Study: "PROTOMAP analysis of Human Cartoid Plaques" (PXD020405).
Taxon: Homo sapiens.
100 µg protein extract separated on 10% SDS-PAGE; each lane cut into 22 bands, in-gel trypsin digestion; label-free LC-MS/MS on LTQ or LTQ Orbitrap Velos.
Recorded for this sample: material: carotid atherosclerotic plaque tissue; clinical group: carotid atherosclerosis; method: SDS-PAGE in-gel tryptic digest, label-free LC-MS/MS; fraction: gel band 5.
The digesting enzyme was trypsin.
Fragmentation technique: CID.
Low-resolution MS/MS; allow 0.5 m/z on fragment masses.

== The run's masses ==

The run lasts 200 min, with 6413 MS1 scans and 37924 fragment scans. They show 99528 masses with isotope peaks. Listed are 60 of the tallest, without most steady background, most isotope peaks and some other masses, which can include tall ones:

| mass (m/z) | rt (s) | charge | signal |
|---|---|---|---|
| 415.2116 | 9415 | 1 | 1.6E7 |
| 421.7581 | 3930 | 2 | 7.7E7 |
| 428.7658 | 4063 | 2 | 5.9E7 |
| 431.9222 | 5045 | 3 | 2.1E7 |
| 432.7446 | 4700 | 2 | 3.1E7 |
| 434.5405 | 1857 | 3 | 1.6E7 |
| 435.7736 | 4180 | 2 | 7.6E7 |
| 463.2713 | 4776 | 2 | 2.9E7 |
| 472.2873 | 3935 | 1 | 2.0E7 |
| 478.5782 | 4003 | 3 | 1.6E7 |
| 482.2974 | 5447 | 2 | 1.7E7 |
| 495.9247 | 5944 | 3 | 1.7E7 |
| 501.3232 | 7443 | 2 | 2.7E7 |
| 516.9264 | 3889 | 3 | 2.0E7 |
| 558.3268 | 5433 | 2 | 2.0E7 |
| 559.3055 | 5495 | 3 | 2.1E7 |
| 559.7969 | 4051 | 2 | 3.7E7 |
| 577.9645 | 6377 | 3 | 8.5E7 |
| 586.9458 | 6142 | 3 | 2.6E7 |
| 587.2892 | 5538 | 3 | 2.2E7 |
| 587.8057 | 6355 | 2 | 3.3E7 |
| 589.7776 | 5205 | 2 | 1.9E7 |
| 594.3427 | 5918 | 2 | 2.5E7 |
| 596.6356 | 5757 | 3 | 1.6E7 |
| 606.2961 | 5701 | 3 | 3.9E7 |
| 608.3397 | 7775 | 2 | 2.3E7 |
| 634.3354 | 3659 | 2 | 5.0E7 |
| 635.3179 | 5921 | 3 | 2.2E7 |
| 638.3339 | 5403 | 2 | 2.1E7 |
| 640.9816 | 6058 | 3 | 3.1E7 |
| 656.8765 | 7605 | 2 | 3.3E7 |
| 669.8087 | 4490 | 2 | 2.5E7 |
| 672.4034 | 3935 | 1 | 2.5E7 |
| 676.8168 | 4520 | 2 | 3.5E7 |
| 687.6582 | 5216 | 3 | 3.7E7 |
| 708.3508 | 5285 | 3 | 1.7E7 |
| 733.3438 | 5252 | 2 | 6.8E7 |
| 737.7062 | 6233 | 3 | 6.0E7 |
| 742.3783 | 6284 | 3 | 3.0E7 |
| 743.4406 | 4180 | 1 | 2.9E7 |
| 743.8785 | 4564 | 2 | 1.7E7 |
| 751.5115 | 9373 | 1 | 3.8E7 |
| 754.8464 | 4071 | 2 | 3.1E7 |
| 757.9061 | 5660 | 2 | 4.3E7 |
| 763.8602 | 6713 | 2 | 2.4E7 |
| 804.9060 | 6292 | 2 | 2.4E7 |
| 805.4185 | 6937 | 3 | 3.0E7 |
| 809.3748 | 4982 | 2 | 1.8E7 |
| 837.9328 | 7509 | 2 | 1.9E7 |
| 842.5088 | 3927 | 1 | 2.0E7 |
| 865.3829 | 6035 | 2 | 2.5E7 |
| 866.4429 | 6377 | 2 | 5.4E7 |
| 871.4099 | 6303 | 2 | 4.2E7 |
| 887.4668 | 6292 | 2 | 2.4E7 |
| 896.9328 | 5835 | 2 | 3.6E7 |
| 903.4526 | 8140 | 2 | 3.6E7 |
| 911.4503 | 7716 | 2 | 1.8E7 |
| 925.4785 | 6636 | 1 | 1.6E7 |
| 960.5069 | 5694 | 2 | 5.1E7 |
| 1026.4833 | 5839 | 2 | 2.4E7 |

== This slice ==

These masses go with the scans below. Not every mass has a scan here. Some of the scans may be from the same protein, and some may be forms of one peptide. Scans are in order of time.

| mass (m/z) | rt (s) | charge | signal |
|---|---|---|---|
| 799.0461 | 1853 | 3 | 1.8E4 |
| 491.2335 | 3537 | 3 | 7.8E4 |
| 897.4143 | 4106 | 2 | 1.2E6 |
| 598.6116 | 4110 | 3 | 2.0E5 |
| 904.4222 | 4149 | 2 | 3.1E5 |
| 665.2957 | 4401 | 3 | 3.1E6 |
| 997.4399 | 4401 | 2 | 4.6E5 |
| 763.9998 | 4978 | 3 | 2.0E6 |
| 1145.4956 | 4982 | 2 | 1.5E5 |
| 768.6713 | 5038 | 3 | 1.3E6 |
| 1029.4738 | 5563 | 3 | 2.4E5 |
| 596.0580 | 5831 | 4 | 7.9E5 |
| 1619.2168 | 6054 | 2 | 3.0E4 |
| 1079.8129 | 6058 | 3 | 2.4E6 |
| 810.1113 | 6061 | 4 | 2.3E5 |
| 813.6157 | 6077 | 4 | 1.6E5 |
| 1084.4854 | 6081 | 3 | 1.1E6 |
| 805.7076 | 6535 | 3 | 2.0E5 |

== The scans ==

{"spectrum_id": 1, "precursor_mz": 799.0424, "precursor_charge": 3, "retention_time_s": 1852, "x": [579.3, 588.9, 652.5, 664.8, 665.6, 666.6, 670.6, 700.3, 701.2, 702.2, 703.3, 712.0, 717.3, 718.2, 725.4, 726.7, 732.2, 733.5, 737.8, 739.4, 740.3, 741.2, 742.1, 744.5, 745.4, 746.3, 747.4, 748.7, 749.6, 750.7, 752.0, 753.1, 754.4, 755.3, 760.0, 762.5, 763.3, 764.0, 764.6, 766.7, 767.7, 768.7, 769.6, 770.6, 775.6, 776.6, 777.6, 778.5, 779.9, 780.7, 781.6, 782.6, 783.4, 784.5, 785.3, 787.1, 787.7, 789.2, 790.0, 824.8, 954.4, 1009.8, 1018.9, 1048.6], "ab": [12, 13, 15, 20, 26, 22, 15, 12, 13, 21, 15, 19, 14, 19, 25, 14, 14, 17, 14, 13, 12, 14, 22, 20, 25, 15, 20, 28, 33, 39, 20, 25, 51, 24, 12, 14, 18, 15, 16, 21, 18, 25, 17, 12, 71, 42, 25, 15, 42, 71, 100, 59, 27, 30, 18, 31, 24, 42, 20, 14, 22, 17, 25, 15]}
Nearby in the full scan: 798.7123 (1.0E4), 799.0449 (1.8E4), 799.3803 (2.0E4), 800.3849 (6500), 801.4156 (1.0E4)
Annotation: 747.4 y7, 1048.6 y10, 588.9 y11++, 779.9 y21+++, 718.2 b7
First choice: GSTIETEQKEDKGEDSEPVTSK via the M+1 peak
Estimated confidence: doubtful
Next best: GSTIETEQ[+0.9840]KEDKGEDSEPVTSK (doubtful)
A deamidated peptide is hard to tell from a heavier isotope of the unmodified one.
Protein: Protein enabled homolog (ENAH, Q8N8S7), if the peptide is right

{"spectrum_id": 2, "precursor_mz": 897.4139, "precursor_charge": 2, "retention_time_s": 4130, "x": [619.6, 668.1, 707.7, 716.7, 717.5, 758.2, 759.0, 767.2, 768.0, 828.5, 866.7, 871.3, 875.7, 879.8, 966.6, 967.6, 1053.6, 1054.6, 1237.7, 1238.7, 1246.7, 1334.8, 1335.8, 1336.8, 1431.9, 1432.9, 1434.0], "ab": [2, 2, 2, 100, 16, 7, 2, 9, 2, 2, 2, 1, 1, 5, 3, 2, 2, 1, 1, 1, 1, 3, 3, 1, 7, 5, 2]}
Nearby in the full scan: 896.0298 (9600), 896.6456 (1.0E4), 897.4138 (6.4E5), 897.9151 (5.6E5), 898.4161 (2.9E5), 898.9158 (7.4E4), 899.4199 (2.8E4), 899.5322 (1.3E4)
Annotation: 966.6 y8, 1334.8 y12, 1431.9 y13, 716.7 y13++, 767.2 y14++, 828.5 b8, 758.2 y14-H2O++, 967.6 y8 isotope, 1335.8 y12 isotope, 1432.9 y13 isotope
First choice: C[+57.0215]TTPPPSSGPTYQC[+57.0215]LK
Estimated confidence: fairly confident
Protein: Plasminogen (PLG, P00747)

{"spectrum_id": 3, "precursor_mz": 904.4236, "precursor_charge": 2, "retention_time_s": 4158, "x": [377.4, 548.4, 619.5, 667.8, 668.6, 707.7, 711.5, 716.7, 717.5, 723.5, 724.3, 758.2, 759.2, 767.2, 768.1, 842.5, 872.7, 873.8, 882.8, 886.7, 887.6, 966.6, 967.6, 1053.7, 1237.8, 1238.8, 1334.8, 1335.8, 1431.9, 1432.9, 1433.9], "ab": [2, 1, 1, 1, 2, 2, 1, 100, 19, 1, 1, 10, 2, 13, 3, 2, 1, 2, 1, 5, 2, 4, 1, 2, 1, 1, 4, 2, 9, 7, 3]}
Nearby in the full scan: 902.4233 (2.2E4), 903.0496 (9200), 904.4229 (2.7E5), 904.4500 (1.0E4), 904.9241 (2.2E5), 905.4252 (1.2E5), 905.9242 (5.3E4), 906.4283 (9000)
Relative to scan 2, the neutral mass is about 14.02 Da heavier. Recurring here: that scan's y8, y12, y13, y13++ and y14++. Moved by the same mass: scan 2's b8 to 842.5.
Annotation: 548.4 y4, 711.5 y5, 966.6 y8, 1053.7 y9, 1334.8 y12, 1431.9 y13, 716.7 y13++, 767.2 y14++, 377.4 b3, 668.6 b6, 842.5 b8, 758.2 y14-H2O++, 967.6 y8 isotope, 1335.8 y12 isotope, 1432.9 y13 isotope
First choice: C[+71.0371]TTPPPSSGPTYQC[+57.0215]LK
Estimated confidence: leaning
Protein: Plasminogen (PLG, P00747), if the peptide is right

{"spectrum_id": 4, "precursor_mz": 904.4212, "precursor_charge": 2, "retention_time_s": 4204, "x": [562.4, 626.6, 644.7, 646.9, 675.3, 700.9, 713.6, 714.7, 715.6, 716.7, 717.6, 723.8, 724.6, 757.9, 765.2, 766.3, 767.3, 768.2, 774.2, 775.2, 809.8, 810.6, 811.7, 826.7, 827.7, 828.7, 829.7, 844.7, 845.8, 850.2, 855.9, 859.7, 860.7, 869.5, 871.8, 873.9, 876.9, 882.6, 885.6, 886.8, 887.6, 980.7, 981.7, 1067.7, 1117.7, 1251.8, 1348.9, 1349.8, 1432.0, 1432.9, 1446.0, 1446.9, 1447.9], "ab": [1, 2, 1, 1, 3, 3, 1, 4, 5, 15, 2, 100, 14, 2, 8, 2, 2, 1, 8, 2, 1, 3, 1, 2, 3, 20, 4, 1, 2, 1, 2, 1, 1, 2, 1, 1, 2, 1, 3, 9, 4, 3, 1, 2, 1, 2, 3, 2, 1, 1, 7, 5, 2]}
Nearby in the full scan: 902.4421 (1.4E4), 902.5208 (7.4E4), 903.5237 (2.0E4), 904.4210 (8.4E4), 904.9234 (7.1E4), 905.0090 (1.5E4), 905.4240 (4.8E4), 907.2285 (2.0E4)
Compared with scan 2, this peptide measures about 14.01 Da heavier. Shared peaks include that scan's b8. Moved by the same mass, divided by the ion's charge: scan 2's y8 to 980.7, y12 to 1348.9, y13 to 1446.0, y13++ to 723.8, y14++ to 774.2.
Annotation: 980.7 y8, 1067.7 y9, 1348.9 y12, 675.3 y12++, 1446.0 y13, 723.8 y13++, 774.2 y14++, 828.7 b8, 885.6 b9, 714.7 y13-H2O++, 810.6 b8-H2O, 811.7 b8-H2O isotope, 829.7 b8 isotope, 981.7 y8 isotope, 1349.8 y12 isotope, 1446.9 y13 isotope
First choice: C[+57.0215]TTPPPSSGPTYQC[+71.0371]LK
Estimated confidence: leaning
Protein: Plasminogen (PLG, P00747), if the peptide is right

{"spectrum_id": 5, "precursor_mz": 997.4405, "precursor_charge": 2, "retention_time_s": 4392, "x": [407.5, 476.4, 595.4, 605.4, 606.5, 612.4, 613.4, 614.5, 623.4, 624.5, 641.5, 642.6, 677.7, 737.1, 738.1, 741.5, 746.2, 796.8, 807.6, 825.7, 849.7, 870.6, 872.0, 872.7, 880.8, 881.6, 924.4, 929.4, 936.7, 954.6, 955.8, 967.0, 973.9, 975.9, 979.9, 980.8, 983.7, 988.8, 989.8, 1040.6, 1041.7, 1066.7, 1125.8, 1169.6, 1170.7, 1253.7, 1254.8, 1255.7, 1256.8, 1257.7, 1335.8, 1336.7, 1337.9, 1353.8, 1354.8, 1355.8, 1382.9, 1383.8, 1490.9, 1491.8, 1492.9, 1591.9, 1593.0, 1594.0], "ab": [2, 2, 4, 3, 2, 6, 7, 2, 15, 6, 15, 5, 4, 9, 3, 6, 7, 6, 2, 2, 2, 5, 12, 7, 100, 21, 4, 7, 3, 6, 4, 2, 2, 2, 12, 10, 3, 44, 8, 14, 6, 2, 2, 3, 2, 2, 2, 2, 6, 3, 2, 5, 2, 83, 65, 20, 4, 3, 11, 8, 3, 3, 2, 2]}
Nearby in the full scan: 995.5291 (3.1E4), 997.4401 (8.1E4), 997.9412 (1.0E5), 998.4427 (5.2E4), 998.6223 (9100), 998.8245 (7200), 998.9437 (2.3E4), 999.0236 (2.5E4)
Annotation: 612.4 y4, 741.5 y5, 870.6 y6, 1040.6 y8, 1169.6 y9, 1256.8 y10, 1353.8 y11, 677.7 y11++, 1490.9 y12, 746.2 y12++, 1591.9 y13, 880.8 y15++, 641.5 b6, 954.6 b9, 1253.7 b12, 1382.9 b13, 595.4 y4-NH3, 1336.7 y11-NH3, 737.1 y12-H2O++, 623.4 b6-H2O, 807.6 b8-H2O, 936.7 b9-H2O, 988.8 prec-H2O++, 642.6 b6 isotope, 955.8 b9 isotope, 1041.7 y8 isotope, 1170.7 y9 isotope, 1254.8 b12 isotope, 1257.7 y10 isotope, 1337.9 y11-NH3 isotope, 1354.8 y11 isotope, 1383.8 b13 isotope, 1491.8 y12 isotope, 1593.0 y13 isotope
First choice: FSPATHPSEGLEENYC[+57.0215]R
Estimated confidence: confident
Protein: Plasminogen (PLG, P00747)

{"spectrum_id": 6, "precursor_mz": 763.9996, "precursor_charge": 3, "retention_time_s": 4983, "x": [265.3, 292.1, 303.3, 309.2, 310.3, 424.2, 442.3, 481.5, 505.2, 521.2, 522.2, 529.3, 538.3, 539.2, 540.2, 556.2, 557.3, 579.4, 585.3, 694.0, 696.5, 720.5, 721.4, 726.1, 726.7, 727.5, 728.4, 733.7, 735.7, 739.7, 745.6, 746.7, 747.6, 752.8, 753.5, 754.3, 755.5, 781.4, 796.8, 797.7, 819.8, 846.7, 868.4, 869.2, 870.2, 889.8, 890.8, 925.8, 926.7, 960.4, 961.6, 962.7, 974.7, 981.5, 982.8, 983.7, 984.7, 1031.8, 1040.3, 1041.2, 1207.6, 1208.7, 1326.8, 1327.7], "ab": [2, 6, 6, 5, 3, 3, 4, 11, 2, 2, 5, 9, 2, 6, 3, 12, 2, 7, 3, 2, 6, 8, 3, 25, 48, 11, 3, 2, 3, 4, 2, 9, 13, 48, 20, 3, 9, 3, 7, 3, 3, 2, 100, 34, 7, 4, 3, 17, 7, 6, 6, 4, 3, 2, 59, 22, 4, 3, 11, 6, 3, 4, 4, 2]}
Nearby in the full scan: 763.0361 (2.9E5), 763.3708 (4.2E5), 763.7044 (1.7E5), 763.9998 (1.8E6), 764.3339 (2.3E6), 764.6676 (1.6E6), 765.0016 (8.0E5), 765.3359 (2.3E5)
Annotation: 303.3 y2, 529.3 y4, 265.3 y4++, 745.6 y6, 585.3 y9++, 726.7 y11++, 755.5 y12++, 868.4 y14++, 925.8 y15++, 982.8 y16++, 1040.3 y17++, 726.1 y18+++, 556.2 b5, 781.4 b7, 539.2 b5-NH3, 746.7 y12-H2O++ or y12-NH3++, 540.2 b5-NH3 isotope, 557.3 b5 isotope
First choice: NPDNDPQGPWC[+57.0215]YTTDPEKR
Estimated confidence: confident
Protein: Plasminogen (PLG, P00747)

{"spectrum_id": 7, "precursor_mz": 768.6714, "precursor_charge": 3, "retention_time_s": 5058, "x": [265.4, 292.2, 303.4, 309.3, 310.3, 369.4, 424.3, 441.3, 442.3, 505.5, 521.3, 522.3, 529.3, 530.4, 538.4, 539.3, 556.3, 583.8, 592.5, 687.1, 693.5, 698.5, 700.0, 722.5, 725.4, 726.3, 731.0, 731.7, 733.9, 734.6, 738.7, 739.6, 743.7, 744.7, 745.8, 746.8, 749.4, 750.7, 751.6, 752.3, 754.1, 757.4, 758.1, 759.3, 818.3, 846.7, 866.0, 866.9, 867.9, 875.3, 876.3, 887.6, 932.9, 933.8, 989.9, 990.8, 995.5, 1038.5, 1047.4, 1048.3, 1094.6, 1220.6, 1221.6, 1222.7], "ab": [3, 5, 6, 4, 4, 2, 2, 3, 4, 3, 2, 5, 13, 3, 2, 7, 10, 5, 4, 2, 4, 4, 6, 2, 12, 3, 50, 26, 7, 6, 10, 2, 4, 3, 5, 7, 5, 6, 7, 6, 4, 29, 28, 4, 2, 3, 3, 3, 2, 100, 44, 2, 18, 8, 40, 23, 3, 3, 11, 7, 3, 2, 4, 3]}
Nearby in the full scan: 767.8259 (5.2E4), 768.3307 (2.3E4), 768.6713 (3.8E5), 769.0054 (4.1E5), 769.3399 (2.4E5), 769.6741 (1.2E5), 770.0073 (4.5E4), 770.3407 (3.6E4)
Compared with scan 6, the neutral mass is about 14.02 Da heavier. The peaks in common include scan 6's b5, y2 and y4. Moved by the same mass, divided by the ion's charge: scan 6's y9++ to 592.5, y11++ to 733.9, y14++ to 875.3, y15++ to 932.9, y16++ to 989.9.
Annotation: 303.4 y2, 529.3 y4, 592.5 y9++, 733.9 y11++, 875.3 y14++, 932.9 y15++, 989.9 y16++, 1047.4 y17++, 731.0 y18+++, 441.3 b4, 556.3 b5, 309.3 b3-H2O, 539.3 b5-NH3, 530.4 y4 isotope
First choice: NPDNDPQGPWC[+71.0371]YTTDPEKR
Estimated confidence: leaning
Protein: Plasminogen (PLG, P00747), if the peptide is right

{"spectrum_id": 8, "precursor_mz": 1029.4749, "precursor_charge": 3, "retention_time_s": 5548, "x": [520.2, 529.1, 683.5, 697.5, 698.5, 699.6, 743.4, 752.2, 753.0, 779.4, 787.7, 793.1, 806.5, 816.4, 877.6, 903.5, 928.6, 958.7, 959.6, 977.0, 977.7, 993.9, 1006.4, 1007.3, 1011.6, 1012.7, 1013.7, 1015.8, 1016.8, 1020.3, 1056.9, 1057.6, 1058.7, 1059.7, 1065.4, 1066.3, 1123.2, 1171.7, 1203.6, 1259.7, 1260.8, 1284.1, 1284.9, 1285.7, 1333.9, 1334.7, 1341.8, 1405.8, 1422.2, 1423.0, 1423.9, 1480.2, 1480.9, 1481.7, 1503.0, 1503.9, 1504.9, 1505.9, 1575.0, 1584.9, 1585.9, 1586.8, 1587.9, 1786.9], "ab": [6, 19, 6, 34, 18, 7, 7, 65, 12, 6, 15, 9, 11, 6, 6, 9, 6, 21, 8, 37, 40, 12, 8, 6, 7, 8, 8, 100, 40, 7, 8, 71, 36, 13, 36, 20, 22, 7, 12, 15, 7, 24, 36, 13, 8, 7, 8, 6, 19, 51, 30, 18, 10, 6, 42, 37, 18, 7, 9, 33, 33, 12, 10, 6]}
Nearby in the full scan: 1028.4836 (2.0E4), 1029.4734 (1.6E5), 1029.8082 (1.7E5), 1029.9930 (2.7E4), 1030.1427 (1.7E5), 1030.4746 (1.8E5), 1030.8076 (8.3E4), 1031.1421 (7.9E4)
Annotation: 697.5 y6, 529.1 y9++, 1171.7 y10, 1405.8 y12, 1503.0 y13, 752.2 y13++, 787.7 y14++, 1015.8 y18++, 1065.4 y19++, 1284.1 y22++, 1341.8 y23++, 683.5 b5, 1057.6 b8, 1584.9 b13, 793.1 b13++, 1422.2 b24++, 1786.9 y16-H2O, 958.7 b7 or b16++, 1056.9 y9 or y19-NH3++, 698.5 y6 isotope, 1058.7 b8 isotope, 1503.9 y13 isotope, 1585.9 b13 isotope
First choice: KLYDYC[+57.0215]DVPQC[+57.0215]AAPSFDC[+71.0371]GKPQVEPK
Estimated confidence: leaning
Protein: Plasminogen (PLG, P00747), if the peptide is right

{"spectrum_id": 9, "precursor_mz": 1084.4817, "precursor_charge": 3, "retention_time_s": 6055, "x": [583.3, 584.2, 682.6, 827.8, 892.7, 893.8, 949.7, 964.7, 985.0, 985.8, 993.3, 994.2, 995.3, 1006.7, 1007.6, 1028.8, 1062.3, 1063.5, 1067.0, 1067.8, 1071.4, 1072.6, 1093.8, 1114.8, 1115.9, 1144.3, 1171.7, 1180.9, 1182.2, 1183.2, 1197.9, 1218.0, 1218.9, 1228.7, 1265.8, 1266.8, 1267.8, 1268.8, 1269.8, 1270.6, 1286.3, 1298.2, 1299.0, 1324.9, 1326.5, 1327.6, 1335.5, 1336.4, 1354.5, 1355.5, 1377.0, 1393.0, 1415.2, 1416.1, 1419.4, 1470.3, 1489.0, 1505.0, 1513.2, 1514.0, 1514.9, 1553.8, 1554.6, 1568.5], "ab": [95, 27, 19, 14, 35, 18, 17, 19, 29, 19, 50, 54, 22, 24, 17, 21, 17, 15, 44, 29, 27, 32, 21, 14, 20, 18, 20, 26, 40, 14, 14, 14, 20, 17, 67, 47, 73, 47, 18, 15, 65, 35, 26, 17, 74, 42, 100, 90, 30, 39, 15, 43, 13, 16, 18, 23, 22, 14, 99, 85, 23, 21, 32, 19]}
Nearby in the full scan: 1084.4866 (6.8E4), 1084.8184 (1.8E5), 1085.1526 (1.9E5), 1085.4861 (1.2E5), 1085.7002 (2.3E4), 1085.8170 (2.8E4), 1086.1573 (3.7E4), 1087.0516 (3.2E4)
Annotation: 583.3 y4, 682.6 y5, 892.7 y7, 949.7 y8, 1006.7 y9, 1093.8 y10, 1265.8 y12, 964.7 y18++, 993.3 y19++, 1028.8 y20++, 1182.2 y23++, 1218.0 y24++, 1354.5 y26++, 1267.8 b12, 1324.9 b13, 994.2 b19++, 1180.9 b24++, 1335.5 b27++, 1415.2 b28++, 1489.0 b29++, 1114.8 b22-H2O++, 1171.7 b24-H2O++, 584.2 y4 isotope, 893.8 y7 isotope, 1007.6 y9 isotope, 1266.8 y12 isotope, 1268.8 b12 isotope
First choice: VQSTELC[+57.0215]AGHLAGGTDSC[+71.0371]QGDSGGPLVC[+57.0215]FEK
Estimated confidence: leaning
Protein: Plasminogen (PLG, P00747), if the peptide is right

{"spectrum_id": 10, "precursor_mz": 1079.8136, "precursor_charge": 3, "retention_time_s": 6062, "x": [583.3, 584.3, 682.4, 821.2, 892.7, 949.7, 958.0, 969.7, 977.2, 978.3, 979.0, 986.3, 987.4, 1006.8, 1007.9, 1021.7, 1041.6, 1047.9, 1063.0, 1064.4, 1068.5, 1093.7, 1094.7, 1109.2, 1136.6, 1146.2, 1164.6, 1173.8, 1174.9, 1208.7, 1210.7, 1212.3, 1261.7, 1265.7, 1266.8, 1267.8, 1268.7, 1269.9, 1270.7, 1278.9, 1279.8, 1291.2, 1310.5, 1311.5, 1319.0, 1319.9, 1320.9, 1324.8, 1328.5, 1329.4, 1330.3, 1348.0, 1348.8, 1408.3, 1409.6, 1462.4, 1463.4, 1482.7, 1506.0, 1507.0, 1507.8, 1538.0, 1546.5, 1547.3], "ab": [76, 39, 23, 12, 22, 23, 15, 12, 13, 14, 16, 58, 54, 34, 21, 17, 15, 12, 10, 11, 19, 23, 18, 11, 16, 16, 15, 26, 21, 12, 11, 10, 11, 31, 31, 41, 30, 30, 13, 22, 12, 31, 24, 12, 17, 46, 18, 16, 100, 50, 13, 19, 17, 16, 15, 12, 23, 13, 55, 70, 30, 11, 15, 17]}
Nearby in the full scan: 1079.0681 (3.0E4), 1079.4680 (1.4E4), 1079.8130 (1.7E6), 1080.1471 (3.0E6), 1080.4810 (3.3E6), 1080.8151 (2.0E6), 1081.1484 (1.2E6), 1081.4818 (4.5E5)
Annotation: 583.3 y4, 682.4 y5, 892.7 y7, 949.7 y8, 1006.8 y9, 1093.7 y10, 1208.7 y11, 1265.7 y12, 821.2 y15++, 986.3 y19++, 1021.7 y20++, 1210.7 y24++, 1462.4 y28++, 1506.0 y29++, 1267.8 b12, 1324.8 b13, 1482.7 b15, 1173.8 b24++, 1278.9 b26++, 1328.5 b27++, 1408.3 b28++, 1546.5 b30++, 1164.6 b24-H2O++, 584.3 y4 isotope, 1007.9 y9 isotope, 1094.7 y10 isotope, 1266.8 y12 isotope, 1268.7 b12 isotope
First choice: VQSTELC[+57.0215]AGHLAGGTDSC[+57.0215]QGDSGGPLVC[+57.0215]FEK
Estimated confidence: confident
Protein: Plasminogen (PLG, P00747)

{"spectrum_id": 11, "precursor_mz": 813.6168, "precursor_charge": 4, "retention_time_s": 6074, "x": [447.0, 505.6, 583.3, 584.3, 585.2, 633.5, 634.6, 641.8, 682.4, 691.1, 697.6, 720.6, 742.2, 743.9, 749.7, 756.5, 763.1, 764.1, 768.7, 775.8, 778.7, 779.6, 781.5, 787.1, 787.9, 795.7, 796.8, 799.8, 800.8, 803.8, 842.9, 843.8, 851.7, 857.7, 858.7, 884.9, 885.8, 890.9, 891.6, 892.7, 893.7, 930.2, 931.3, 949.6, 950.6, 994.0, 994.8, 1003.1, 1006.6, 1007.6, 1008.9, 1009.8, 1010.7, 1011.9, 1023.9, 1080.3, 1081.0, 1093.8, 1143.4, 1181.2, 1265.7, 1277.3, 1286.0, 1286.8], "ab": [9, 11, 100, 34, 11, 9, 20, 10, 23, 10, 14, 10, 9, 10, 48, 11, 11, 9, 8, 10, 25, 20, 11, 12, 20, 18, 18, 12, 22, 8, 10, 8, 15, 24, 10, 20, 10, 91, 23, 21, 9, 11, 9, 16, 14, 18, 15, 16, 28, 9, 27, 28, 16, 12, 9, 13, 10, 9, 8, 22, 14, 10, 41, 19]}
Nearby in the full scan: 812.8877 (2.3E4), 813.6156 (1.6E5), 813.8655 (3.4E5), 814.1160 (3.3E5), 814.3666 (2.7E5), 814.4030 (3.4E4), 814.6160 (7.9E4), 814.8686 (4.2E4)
Against scan 10, this peptide measures about 14.02 Da heavier. Recurring here: scan 10's y4, y5, y8, y9 and y12. Shifted by that mass, divided by the ion's charge: scan 10's b26++ to 1286.0.
Annotation: 583.3 y4, 682.4 y5, 447.0 y7++, 949.6 y8, 1006.6 y9, 1265.7 y12, 633.5 y12++, 697.6 y13++, 634.6 b12++, 742.2 b15++, 842.9 b17++, 930.2 b18++, 994.0 b19++, 1080.3 b21++, 1286.0 b26++, 584.3 y4 isotope, 1007.6 y9 isotope
First choice: VQSTELC[+57.0215]AGHLAGGTDSC[+71.0371]QGDSGGPLVC[+57.0215]FEK
Estimated confidence: fairly confident
Protein: Plasminogen (PLG, P00747)

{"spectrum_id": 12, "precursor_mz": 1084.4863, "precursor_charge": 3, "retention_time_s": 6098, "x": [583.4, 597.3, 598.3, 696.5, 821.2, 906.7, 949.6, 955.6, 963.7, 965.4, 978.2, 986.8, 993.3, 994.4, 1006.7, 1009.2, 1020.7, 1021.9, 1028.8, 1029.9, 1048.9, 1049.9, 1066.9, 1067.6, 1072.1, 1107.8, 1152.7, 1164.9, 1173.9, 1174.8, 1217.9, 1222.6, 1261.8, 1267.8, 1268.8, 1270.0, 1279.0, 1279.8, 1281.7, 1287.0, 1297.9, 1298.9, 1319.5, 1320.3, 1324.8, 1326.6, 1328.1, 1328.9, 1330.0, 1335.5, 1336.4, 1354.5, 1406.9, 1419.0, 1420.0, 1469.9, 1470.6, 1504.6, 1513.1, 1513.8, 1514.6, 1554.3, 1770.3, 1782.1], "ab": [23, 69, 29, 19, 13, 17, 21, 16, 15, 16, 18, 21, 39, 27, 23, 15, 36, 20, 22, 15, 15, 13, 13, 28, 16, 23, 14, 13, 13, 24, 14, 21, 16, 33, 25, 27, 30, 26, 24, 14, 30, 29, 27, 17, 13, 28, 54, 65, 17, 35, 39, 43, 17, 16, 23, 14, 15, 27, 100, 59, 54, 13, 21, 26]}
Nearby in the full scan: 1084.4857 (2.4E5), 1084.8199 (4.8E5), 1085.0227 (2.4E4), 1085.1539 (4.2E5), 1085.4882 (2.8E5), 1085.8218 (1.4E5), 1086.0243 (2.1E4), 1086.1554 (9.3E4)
Relative to scan 10, the neutral mass is about 14.02 Da heavier. Shared peaks include that scan's b12, b13, b24++, b26++ and b27++. Shifted by that mass: scan 10's y4 to 597.3, y5 to 696.5, y7 to 906.7, y8 to 963.7, y9 to 1020.7.
Annotation: 597.3 y4, 696.5 y5, 906.7 y7, 963.7 y8, 1020.7 y9, 1107.8 y10, 993.3 y19++, 1028.8 y20++, 1217.9 y24++, 1297.9 y25++, 1354.5 y26++, 1419.0 y27++, 1513.1 y29++, 1009.2 y29+++, 1267.8 b12, 1324.8 b13, 1173.9 b24++, 1279.0 b26++, 1328.1 b27++, 978.2 b19-H2O++, 1006.7 b20-H2O++, 598.3 y4 isotope, 1268.8 b12 isotope
First choice: VQSTELC[+57.0215]AGHLAGGTDSC[+57.0215]QGDSGGPLVC[+57.0215]FE[+14.0157]K
Estimated confidence: fairly confident
Protein: Plasminogen (PLG, P00747)

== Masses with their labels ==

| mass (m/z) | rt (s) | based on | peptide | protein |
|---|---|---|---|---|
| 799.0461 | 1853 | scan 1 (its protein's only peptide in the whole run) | GSTIETEQKEDKGEDSEPVTSK via the M+1 peak (only a guess) | ENAH, if the peptide is right (rests on one peptide) |
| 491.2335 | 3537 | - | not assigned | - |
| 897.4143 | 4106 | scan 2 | C[+57.0215]TTPPPSSGPTYQC[+57.0215]LK | PLG |
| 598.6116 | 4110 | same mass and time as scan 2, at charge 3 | C[+57.0215]TTPPPSSGPTYQC[+57.0215]LK | PLG |
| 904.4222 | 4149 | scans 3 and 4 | C[+71.0371]TTPPPSSGPTYQC[+57.0215]LK (uncertain) | PLG, if the peptide is right |
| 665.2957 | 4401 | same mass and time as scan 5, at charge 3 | FSPATHPSEGLEENYC[+57.0215]R | PLG |
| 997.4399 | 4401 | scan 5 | FSPATHPSEGLEENYC[+57.0215]R | PLG |
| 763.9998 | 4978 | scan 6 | NPDNDPQGPWC[+57.0215]YTTDPEKR | PLG |
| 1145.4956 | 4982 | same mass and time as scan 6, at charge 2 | NPDNDPQGPWC[+57.0215]YTTDPEKR | PLG |
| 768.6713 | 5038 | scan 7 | NPDNDPQGPWC[+71.0371]YTTDPEKR (uncertain) | PLG, if the peptide is right |
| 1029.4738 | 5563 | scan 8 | KLYDYC[+57.0215]DVPQC[+57.0215]AAPSFDC[+71.0371]GKPQVEPK (uncertain) | PLG, if the peptide is right |
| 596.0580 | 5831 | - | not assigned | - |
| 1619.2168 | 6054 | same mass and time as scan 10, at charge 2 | VQSTELC[+57.0215]AGHLAGGTDSC[+57.0215]QGDSGGPLVC[+57.0215]FEK | PLG |
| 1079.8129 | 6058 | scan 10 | VQSTELC[+57.0215]AGHLAGGTDSC[+57.0215]QGDSGGPLVC[+57.0215]FEK | PLG |
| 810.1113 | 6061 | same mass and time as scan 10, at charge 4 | VQSTELC[+57.0215]AGHLAGGTDSC[+57.0215]QGDSGGPLVC[+57.0215]FEK | PLG |
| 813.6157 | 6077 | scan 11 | VQSTELC[+57.0215]AGHLAGGTDSC[+71.0371]QGDSGGPLVC[+57.0215]FEK | PLG |
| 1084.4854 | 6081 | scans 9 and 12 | VQSTELC[+57.0215]AGHLAGGTDSC[+57.0215]QGDSGGPLVC[+57.0215]FE[+14.0157]K | PLG |
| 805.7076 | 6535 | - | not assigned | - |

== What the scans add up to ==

- Scans 2, 5, 6, 10, 11 and 12: 4 peptides of Plasminogen (PLG, P00747). These scans cover residues 137-172, 262-277 and 739-769 of its 810 residues. Scans 3, 4, 7, 8 and 9 may belong here too.